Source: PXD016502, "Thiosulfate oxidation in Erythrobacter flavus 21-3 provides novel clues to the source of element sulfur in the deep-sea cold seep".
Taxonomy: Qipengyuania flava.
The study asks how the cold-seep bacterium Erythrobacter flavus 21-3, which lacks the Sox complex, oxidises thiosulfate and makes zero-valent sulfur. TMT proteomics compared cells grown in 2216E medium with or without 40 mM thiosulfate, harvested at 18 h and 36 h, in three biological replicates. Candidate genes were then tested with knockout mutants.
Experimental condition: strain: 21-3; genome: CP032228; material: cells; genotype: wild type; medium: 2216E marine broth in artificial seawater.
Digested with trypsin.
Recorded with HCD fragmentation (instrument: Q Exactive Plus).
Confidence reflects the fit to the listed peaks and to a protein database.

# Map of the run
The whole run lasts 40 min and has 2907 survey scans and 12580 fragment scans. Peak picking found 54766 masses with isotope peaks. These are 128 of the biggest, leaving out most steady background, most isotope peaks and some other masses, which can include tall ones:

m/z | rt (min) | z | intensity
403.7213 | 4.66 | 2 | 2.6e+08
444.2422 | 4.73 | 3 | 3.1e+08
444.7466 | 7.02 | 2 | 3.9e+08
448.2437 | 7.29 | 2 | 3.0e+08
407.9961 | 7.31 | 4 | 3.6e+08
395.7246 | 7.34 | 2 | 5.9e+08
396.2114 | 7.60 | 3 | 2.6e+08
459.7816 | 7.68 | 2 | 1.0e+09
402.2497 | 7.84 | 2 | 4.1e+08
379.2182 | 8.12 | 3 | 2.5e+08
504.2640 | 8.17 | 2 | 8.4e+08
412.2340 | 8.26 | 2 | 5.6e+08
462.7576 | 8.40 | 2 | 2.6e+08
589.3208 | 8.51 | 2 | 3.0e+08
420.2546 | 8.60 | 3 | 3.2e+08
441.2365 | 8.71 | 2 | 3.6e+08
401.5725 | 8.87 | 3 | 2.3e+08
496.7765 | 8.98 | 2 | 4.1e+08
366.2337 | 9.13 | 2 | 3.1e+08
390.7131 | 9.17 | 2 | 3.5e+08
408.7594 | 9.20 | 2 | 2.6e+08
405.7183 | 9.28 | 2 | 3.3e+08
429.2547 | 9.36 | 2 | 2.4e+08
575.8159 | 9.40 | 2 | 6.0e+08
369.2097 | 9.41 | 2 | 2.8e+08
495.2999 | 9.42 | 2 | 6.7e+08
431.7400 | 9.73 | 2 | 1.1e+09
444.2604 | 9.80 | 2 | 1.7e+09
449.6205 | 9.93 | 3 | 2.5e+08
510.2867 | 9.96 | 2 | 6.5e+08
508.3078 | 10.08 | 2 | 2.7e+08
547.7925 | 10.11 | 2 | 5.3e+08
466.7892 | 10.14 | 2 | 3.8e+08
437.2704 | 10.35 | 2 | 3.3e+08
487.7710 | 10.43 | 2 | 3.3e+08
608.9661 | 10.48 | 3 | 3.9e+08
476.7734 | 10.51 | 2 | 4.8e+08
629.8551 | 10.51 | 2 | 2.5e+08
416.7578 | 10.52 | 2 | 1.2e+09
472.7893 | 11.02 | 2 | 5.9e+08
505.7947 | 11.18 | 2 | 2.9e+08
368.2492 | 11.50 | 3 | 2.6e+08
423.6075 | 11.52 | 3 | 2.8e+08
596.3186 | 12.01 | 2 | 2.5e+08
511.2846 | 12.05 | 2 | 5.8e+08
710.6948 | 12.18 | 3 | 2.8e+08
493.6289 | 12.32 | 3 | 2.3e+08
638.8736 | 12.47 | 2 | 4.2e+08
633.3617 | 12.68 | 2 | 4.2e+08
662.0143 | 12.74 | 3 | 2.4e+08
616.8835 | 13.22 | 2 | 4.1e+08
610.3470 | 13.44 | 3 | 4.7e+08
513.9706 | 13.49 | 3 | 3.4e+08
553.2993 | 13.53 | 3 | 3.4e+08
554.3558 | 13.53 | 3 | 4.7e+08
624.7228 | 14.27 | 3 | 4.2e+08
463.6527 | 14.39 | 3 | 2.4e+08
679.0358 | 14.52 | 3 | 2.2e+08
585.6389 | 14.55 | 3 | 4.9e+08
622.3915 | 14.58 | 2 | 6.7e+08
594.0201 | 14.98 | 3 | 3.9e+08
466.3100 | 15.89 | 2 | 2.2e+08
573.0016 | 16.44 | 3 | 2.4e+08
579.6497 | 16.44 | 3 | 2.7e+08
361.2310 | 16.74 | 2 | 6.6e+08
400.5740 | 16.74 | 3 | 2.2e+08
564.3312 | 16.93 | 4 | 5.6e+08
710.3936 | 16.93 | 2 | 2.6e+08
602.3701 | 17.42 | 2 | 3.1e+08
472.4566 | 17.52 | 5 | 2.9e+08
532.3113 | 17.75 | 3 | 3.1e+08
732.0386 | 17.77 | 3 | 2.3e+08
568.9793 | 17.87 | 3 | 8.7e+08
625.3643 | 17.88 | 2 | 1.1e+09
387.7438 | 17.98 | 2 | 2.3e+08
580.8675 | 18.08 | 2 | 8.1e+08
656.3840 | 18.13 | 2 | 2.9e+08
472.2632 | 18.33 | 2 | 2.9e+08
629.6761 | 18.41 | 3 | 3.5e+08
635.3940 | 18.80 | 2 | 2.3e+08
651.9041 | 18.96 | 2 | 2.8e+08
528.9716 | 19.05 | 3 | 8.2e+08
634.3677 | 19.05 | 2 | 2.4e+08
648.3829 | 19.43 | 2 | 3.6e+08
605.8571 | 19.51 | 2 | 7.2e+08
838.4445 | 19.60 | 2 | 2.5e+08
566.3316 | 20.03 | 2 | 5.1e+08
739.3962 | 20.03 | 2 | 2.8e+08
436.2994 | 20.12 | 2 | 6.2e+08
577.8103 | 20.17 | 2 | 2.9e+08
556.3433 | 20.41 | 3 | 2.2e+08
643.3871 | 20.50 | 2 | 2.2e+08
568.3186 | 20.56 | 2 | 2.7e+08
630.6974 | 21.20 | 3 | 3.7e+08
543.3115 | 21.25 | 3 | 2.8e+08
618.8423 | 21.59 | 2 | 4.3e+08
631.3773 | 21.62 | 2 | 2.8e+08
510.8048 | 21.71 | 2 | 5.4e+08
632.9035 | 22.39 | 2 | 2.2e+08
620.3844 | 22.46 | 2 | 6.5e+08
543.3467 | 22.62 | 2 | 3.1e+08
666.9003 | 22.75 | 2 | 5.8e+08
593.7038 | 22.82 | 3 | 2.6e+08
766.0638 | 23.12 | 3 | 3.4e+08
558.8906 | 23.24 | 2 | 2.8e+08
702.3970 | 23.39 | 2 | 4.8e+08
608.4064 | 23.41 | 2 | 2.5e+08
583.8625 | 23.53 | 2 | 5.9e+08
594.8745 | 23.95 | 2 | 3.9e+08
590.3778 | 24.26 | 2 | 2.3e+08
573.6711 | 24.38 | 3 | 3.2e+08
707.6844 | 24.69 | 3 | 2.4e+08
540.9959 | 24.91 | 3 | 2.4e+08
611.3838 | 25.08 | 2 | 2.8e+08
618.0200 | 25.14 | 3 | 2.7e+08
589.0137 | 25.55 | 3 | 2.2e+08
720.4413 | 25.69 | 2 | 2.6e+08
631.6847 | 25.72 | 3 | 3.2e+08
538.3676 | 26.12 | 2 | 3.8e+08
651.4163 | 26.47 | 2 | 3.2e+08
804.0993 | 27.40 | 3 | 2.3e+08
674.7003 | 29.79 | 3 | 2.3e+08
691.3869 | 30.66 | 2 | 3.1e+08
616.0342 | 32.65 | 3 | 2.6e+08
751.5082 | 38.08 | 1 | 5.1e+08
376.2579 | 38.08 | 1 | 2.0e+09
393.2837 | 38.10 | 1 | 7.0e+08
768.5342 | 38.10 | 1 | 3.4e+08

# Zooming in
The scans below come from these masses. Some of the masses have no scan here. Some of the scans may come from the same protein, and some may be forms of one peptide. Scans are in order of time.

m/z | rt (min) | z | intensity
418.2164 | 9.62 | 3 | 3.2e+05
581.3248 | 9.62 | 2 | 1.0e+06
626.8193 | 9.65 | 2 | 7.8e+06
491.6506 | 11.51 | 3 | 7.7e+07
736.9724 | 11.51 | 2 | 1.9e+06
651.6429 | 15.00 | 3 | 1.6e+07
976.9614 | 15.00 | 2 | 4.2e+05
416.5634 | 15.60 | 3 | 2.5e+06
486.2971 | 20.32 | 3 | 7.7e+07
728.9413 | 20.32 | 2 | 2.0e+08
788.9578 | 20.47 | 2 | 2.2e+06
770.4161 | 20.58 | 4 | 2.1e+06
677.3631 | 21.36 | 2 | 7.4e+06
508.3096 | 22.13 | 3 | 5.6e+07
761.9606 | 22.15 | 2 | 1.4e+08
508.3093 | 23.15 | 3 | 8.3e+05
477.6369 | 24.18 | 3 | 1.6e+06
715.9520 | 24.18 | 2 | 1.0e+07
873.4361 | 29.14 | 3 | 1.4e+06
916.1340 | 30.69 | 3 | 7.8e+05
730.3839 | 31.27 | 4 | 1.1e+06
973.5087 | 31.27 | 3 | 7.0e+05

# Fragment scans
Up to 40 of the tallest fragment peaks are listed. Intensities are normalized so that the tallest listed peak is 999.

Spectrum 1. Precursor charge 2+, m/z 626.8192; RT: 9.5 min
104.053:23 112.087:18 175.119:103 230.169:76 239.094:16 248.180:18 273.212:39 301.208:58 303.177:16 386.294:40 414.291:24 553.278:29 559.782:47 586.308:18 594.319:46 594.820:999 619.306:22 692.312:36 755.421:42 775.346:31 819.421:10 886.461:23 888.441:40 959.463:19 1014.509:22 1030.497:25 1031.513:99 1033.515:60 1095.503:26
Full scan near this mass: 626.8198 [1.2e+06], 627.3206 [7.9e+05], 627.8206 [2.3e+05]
What each peak is: immonium M (104.053); immonium R-NH3 (112.087); y1+ (175.119); whole tag (230.169); a1+ (273.212); b1+ (301.208); y2+ (303.177); a2+ (386.294); b2+ (414.291); parent-CH4SO++ (594.820); y6+ (692.312); b6-CH4SO+ (755.421); y7-CH4SO+ (775.346); b6+ (819.421); b7-CH4SO+ (886.461)
Suggested sequence: (+229.16)-ALM(+15.99)GSNMQR
Confidence: secure

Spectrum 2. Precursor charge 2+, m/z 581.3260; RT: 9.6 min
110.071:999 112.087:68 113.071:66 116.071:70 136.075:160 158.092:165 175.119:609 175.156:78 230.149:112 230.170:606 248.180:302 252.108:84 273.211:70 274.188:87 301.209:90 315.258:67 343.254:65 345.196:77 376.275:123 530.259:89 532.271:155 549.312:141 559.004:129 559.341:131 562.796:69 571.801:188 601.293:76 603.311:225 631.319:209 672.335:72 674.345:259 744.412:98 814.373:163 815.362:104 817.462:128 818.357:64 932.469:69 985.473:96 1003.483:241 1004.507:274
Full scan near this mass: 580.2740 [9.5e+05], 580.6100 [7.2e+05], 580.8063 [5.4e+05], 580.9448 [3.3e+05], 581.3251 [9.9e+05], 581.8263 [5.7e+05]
What each peak is: immonium R-NH3 (112.087); y1-NH3+ (158.092); y1+ (175.119); whole tag (230.170); b1+ (345.196); b5+ (631.319); b6+ (744.412); y9+ (817.462)
Suggested sequence: (+229.16)-DSGAAIAATR
Confidence: favoured
Probably co-isolated: (+229.16)-AAC(+57.02)AAHNPTYYDR, charge 3, m/z 580.28; its peaks: b3+ (532.271); b4+ (603.311); b5+ (674.345); y6+ (814.373)

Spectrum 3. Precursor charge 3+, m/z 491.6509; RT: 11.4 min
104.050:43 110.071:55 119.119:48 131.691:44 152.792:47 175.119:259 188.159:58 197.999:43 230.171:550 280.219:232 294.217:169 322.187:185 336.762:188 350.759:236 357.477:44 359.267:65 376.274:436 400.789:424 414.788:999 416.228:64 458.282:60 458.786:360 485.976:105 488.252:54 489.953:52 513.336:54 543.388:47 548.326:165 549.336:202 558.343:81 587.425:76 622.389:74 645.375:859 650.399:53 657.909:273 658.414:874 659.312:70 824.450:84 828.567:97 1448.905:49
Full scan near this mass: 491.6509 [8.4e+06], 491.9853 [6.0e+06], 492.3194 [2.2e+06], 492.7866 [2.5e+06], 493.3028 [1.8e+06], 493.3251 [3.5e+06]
What each peak is: whole tag (230.171); b1++ (294.217); b2++ (350.759); y1+ (376.274); b3++ (414.788); parent-NH3+++ (485.976); y3+ (548.326); b6++ (549.336); b1+ (587.425); y4+ (645.375); b3+ (828.567)
Suggested sequence: (+229.16)-K(+229.16)LQPGDK(+229.16)
Confidence: secure

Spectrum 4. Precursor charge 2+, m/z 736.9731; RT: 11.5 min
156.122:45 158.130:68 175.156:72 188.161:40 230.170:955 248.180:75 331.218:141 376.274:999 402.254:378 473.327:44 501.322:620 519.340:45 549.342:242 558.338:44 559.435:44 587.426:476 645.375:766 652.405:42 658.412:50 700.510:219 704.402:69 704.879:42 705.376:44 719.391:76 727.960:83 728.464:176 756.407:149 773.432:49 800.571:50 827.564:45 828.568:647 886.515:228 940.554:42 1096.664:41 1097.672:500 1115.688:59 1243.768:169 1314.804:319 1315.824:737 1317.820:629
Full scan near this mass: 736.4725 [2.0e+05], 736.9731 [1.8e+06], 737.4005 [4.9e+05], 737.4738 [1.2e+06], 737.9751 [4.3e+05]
Same neutral mass as scan 3, in a different charge state and at about the same time. Recurring here: that scan's b1+, b3+, b6++, y1+ and y4+.
What each peak is: whole tag (230.170); y1+ (376.274); b6++ (549.342); a1+ (559.435); b1+ (587.426); y4+ (645.375); b2+ (700.510); parent-H2O++ (727.960); parent-NH3++ (728.464); y5-NH3+ (756.407); y5+ (773.432); a3+ (800.571); b3+ (828.568); y6+ (886.515); b6+ (1097.672)
Suggested sequence: (+229.16)-K(+229.16)LQPGDK(+229.16)
Confidence: probable

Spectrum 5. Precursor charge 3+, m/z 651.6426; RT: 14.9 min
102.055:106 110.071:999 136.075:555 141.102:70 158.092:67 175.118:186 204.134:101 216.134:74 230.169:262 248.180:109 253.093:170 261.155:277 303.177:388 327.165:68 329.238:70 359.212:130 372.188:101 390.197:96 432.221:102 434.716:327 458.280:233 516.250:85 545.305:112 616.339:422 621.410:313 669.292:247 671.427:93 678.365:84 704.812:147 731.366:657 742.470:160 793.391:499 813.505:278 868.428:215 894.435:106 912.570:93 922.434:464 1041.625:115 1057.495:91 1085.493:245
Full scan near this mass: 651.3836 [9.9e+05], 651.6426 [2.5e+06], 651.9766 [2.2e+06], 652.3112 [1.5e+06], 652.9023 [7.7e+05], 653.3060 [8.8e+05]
What each peak is: immonium E (102.055); immonium H (110.071); immonium Y (136.075); y1-NH3+ (158.092); y1+ (175.118); whole tag (230.169); HD internal (253.093); y2+ (303.177); b1+ (359.212); y3+ (432.221); y7++ (434.716); b2+ (458.280); y8++ (516.250); y4+ (545.305); y5+ (616.339); b9++ (669.292); b4+ (678.365); b10++ (704.812); y6+ (731.366); b5+ (793.391); y7+ (868.428); a6+ (894.435); b6+ (922.434); a7+ (1057.495); b7+ (1085.493)
Suggested sequence: (+229.16)-EVYGDEYHDAIEQR
Confidence: secure

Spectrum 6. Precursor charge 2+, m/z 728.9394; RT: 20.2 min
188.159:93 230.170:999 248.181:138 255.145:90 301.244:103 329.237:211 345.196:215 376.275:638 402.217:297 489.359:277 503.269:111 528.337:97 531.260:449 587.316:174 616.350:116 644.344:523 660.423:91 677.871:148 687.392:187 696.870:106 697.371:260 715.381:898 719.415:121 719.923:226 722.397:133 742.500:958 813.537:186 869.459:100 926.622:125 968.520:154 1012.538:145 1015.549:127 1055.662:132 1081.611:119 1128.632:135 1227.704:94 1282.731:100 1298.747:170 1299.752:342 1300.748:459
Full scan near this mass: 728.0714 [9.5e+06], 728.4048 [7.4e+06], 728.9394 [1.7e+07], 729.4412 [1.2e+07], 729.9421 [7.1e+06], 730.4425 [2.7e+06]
What each peak is: whole tag (230.170); y1+ (376.275); b2+ (402.217); y2+ (489.359); a3+ (503.269); y8++ (528.337); b3+ (531.260); a4+ (616.350); b4+ (644.344); b5-H2O+ (697.371); b5+ (715.381); y5+ (742.500); y6+ (813.537); b7+ (869.459); y7+ (926.622); b8+ (968.520); y8+ (1055.662); b9+ (1081.611)
Suggested sequence: (+229.16)-GDELAPGVLK(+229.16)
Confidence: secure

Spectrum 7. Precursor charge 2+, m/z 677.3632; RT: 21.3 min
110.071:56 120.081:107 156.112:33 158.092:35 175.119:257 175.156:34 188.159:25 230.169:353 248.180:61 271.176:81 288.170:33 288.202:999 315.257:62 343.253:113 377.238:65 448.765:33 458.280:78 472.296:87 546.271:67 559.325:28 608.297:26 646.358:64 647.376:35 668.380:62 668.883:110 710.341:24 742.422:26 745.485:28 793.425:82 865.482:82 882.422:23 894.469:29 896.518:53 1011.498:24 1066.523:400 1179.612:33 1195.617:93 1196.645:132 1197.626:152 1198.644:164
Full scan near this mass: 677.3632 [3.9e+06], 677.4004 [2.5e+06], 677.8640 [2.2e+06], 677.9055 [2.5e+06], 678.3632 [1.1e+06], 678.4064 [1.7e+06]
What each peak is: immonium F (120.081); y1-NH3+ (158.092); y1+ (175.119); whole tag (230.169); y2-NH3+ (271.176); y2+ (288.202); a1+ (315.257); b1+ (343.253); b2+ (472.296); b3+ (559.325); b4+ (646.358); b5+ (793.425); y8+ (882.422); b6+ (894.469); b8+ (1066.523); b9+ (1179.612)
Suggested sequence: (+229.16)-LESSFTGDLR
Confidence: secure

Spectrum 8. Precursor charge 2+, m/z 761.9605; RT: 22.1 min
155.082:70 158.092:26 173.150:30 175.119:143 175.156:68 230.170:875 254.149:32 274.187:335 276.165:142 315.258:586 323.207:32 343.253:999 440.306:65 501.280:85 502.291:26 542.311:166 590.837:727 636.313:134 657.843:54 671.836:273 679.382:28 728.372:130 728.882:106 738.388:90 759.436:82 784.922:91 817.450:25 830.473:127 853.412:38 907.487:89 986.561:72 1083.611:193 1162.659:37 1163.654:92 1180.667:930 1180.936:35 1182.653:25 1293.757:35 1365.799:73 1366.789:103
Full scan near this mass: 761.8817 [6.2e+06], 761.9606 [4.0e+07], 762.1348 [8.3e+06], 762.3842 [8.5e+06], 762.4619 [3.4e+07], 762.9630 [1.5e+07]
What each peak is: PG internal (155.082); y1-NH3+ (158.092); y1+ (175.119); whole tag (230.170); PGV internal (254.149); y2+ (274.187); a1+ (315.258); b1+ (343.253); b2+ (440.306); y11++ (542.311); y12++ (590.837); y7+ (759.436); y8+ (830.473); y10+ (986.561); y11+ (1083.611); y12-H2O+ (1162.659); y12+ (1180.667)
Suggested sequence: (+229.16)-LPPGVAGTVVEVR
Confidence: secure

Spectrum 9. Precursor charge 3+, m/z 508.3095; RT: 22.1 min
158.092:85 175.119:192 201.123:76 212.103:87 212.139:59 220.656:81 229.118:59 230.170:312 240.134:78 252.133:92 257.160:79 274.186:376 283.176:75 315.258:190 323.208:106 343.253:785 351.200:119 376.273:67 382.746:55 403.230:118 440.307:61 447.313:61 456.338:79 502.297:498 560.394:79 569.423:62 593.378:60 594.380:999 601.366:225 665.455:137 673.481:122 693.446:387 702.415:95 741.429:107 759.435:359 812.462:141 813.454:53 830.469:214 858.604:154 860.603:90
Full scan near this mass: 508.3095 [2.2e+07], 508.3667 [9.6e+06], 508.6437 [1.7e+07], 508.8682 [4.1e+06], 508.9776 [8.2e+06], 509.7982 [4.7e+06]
The same neutral mass as scan 8, at another charge and at about the same time. The peaks in common include scan 8's b1+, b2+, y1+, y2+, y7+ and y8+.
What each peak is: y1-NH3+ (158.092); y1+ (175.119); TV internal (201.123); VE internal (229.118); whole tag (230.170); PPG internal (252.133); y2-NH3+ (257.160); y2+ (274.186); a1+ (315.258); b1+ (343.253); PPGV internal (351.200); y3+ (403.230); b2+ (440.307); y4+ (502.297); b4+ (594.380); y5+ (601.366); a5+ (665.455); b5+ (693.446); y6+ (702.415); y7-H2O+ (741.429); y7+ (759.435); y8-H2O+ (812.462); y8+ (830.469)
Suggested sequence: (+229.16)-LPPGVAGTVVEVR
Confidence: secure

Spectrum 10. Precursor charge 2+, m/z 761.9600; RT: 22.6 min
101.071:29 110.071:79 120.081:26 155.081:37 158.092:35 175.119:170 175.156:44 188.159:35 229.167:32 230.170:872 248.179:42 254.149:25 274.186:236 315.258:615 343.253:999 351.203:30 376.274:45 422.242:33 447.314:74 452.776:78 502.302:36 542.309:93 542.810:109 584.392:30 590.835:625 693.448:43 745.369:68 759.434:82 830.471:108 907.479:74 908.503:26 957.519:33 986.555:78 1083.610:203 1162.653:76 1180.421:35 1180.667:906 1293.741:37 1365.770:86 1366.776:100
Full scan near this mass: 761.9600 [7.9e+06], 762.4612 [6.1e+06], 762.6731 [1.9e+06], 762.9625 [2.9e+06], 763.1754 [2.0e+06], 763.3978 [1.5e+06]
The same precursor as scan 8. Shared peaks include scan 8's y2+, y7+, y8+, y10+, y11+, y11++, y12+ and y12++.
What each peak is: PG internal (155.081); y1-NH3+ (158.092); y1+ (175.119); whole tag (230.170); PGV internal (254.149); y2+ (274.186); a1+ (315.258); b1+ (343.253); PPGV internal (351.203); PPGVA internal (422.242); y4+ (502.302); y11++ (542.309); y11++ isotope (542.810); y12++ (590.835); b5+ (693.448); y7+ (759.434); y8+ (830.471); y10+ (986.555); y11+ (1083.610); y12-H2O+ (1162.653); y12+ (1180.667)
Suggested sequence: (+229.16)-LPPGVAGTVVEVR
Confidence: secure

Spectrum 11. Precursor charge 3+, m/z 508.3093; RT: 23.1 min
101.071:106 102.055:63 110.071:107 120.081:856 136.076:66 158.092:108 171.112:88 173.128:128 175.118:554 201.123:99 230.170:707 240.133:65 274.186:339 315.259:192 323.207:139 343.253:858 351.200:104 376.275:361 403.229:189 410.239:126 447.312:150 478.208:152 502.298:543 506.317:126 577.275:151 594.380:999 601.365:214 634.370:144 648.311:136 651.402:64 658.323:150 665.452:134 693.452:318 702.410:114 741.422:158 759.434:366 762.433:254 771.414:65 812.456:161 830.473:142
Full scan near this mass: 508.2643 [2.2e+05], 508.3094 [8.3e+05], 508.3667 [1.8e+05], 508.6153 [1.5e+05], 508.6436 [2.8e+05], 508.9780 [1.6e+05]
Same neutral mass as scan 8, in a different charge state. The peaks in common include scan 8's b1+, y1+, y2+, y7+ and y8+.
What each peak is: immonium E (102.055); y1-NH3+ (158.092); VA internal (171.112); TV-CO internal (173.128); y1+ (175.118); TV internal (201.123); whole tag (230.170); y2+ (274.186); a1+ (315.259); b1+ (343.253); PPGV internal (351.200); y3+ (403.229); y4+ (502.298); b4+ (594.380); y5+ (601.365); a5+ (665.452); b5+ (693.452); y6+ (702.410); y7-H2O+ (741.422); y7+ (759.434); y8-H2O+ (812.456); y8+ (830.473)
Suggested sequence: (+229.16)-LPPGVAGTVVEVR
Confidence: secure

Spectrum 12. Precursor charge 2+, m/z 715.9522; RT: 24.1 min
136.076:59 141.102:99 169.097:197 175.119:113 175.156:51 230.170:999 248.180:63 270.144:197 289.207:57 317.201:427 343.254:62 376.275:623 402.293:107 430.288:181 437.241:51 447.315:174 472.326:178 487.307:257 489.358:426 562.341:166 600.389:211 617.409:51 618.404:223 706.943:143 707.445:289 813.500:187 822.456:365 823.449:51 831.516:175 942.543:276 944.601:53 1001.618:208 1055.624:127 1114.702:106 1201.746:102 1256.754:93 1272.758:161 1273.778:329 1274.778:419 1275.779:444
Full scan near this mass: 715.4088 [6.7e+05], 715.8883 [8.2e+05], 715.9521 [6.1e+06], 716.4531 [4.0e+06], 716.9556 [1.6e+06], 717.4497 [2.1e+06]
What each peak is: whole tag (230.170); a1+ (289.207); b1+ (317.201); y1+ (376.275); a2+ (402.293); b2+ (430.288); y2-NH3+ (472.326); b3+ (487.307); y2+ (489.358); b4+ (600.389); y3+ (618.404); parent-H2O++ (706.943); parent-NH3++ (707.445); b6+ (813.500); y5+ (831.516); b7+ (942.543); y6+ (944.601); y7+ (1001.618); b8+ (1055.624); y8+ (1114.702)
Suggested sequence: (+229.16)-SLGLNVELK(+229.16)
Confidence: secure

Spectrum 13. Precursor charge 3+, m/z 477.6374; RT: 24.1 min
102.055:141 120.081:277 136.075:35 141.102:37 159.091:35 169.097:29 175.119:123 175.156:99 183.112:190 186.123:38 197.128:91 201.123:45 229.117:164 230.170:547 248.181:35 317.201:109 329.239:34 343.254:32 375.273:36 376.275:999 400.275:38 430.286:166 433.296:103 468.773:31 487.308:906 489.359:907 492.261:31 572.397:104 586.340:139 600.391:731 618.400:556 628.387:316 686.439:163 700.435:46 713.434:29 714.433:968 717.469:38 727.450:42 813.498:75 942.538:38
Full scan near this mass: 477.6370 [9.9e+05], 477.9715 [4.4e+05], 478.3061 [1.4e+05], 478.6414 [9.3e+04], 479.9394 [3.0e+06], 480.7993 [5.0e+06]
Same neutral mass as scan 12, at another charge and at about the same time. Shared peaks include that scan's b2+, b3+, b4+, b6+, b7+, y1+, y2+ and y3+.
What each peak is: immonium E (102.055); VE-CO internal (201.123); VE internal (229.117); whole tag (230.170); b1+ (317.201); y1+ (376.275); b2+ (430.286); b3+ (487.308); y2+ (489.359); a4+ (572.397); b4+ (600.391); y3+ (618.400); a5+ (686.439); y4-NH3+ (700.435); b5+ (714.433); y4+ (717.469); b6+ (813.498); b7+ (942.538)
Suggested sequence: (+229.16)-SLGLNVELK(+229.16)
Confidence: secure

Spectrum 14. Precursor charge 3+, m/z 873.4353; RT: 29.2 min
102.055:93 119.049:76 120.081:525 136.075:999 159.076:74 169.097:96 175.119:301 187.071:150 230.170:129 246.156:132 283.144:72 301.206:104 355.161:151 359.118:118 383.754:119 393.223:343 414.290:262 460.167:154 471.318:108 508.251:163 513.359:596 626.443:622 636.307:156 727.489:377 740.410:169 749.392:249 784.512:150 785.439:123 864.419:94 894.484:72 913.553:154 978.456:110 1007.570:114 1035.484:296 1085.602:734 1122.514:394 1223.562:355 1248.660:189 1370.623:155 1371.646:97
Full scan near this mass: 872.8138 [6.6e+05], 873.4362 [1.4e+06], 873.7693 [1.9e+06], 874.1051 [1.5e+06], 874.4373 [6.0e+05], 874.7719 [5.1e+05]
What each peak is: immonium E (102.055); immonium F (120.081); immonium Y (136.075); TG internal (159.076); y1+ (175.119); GE internal (187.071); whole tag (230.170); y2+ (246.156); b1+ (301.206); GEGD internal (359.118); y3+ (393.223); b2+ (414.290); y4+ (508.251); b3+ (513.359); b4+ (626.443); y5+ (636.307); b5+ (727.489); y6+ (749.392); b6+ (784.512); y7+ (864.419); b7+ (913.553); y8+ (978.456); y9+ (1035.484); b9+ (1085.602); y10+ (1122.514); y11+ (1223.562); b10+ (1248.660); y12+ (1370.623)
Suggested sequence: (+229.16)-ALVITGEGDYFTSGNDLQDFAR
Confidence: secure

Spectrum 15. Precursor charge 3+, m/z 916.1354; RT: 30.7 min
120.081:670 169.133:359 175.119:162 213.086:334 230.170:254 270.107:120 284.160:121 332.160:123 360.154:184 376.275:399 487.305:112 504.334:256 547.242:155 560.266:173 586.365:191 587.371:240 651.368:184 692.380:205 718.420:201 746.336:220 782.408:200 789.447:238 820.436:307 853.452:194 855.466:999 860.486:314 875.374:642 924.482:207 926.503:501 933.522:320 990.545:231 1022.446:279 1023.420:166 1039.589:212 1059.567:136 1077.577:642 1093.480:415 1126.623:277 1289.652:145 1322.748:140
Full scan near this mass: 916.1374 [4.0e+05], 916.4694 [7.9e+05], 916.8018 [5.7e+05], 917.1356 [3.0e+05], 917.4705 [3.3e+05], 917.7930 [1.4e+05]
What each peak is: immonium F (120.081); whole tag (230.170); PDF internal (360.154); y1+ (376.275); y2-NH3+ (487.305); y2+ (504.334); y3-CH4SO+ (587.371); y3+ (651.368); b4+ (692.380); y4+ (782.408); y5-CH4SO+ (789.447); b5+ (820.436); y5+ (853.452); y6-CH4SO+ (860.486); y6+ (924.482); b6+ (933.522); b7+ (990.545); b8-H2O+ (1059.567); b8+ (1077.577); b10+ (1289.652)
Suggested sequence: (+229.16)-LFSDQLGSPDFAESVAAMM(+15.99)QK(+229.16)
Confidence: secure

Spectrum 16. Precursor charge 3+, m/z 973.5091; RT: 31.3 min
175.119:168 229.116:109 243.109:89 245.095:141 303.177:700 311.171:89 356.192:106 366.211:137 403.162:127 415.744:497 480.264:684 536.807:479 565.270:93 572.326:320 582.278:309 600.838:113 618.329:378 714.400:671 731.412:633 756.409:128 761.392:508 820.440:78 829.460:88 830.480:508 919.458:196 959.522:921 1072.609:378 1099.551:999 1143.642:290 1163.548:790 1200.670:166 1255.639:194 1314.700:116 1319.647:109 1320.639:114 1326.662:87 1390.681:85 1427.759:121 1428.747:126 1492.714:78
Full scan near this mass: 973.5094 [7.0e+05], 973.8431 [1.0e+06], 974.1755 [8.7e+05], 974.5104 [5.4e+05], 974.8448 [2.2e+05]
What each peak is: y1+ (175.119); VE internal (229.116); AGN internal (243.109); PM(+15.99) internal (245.095); y3+ (303.177); LAGN internal (356.192); PM(+15.99)GT internal (403.162); y5+ (565.270); y11++ (582.278); b4+ (618.329); b5+ (731.412); y7+ (761.392); b6+ (830.480); y9+ (919.458); b7+ (959.522); b8+ (1072.609); y11-CH4SO+ (1099.551); b9+ (1143.642); y11+ (1163.548); b10+ (1200.670); y13-CH4SO+ (1255.639); b11+ (1314.700); y13+ (1319.647); y14+ (1390.681)
Suggested sequence: (+229.16)-STAEIVELAGNLTAGVPM(+15.99)GTPVFDGAR
Confidence: secure

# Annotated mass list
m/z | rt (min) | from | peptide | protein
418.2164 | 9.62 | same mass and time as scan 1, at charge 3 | (+229.16)-ALM(+15.99)GSNMQR | rpoB
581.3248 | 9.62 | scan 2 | (+229.16)-DSGAAIAATR (uncertain) | rpoB, if the peptide is right
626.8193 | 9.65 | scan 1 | (+229.16)-ALM(+15.99)GSNMQR | rpoB
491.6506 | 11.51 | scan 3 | (+229.16)-K(+229.16)LQPGDK(+229.16) | rpoB
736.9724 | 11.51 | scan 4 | (+229.16)-K(+229.16)LQPGDK(+229.16) | rpoB
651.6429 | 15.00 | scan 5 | (+229.16)-EVYGDEYHDAIEQR | rpoB
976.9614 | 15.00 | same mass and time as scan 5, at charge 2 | (+229.16)-EVYGDEYHDAIEQR | rpoB
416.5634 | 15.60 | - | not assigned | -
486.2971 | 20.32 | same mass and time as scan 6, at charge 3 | (+229.16)-GDELAPGVLK(+229.16) | rpoB
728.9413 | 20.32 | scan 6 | (+229.16)-GDELAPGVLK(+229.16) | rpoB
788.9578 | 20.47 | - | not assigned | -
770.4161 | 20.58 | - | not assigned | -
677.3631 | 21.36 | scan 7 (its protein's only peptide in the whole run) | (+229.16)-LESSFTGDLR | Uncharacterized protein (A0A3T1CJ22) (rests on one peptide)
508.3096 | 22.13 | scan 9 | (+229.16)-LPPGVAGTVVEVR | rpoB
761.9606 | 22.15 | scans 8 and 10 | (+229.16)-LPPGVAGTVVEVR | rpoB
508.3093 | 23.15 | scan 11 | (+229.16)-LPPGVAGTVVEVR | rpoB
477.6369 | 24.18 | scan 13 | (+229.16)-SLGLNVELK(+229.16) | rpoB
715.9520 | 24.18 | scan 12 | (+229.16)-SLGLNVELK(+229.16) | rpoB
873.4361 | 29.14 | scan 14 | (+229.16)-ALVITGEGDYFTSGNDLQDFAR | Enoyl-CoA hydratase (A0A5P6N972)
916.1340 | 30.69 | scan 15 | (+229.16)-LFSDQLGSPDFAESVAAMM(+15.99)QK(+229.16) | Enoyl-CoA hydratase (A0A5P6N972)
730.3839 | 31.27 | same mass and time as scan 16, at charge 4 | (+229.16)-STAEIVELAGNLTAGVPM(+15.99)GTPVFDGAR | rpoB
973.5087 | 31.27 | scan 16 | (+229.16)-STAEIVELAGNLTAGVPM(+15.99)GTPVFDGAR | rpoB

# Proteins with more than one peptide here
- Scans 1, 3, 4, 5, 6, 8, 9, 10, 11, 12, 13 and 16: 7 peptides of DNA-directed RNA polymerase subunit beta (rpoB, A0A5P6N7W0, Qipengyuania flava). These scans cover residues 702-710, 942-954, 1074-1083, 1094-1100, 1196-1236 and 1377-1385 of its 1401 residues. Scan 2 may belong here too.
- Scans 14 and 15: 2 peptides of Enoyl-CoA hydratase (D0Y83_04070, A0A5P6N972, Qipengyuania flava). These scans cover residues 50-71 and 226-246 of its 252 residues.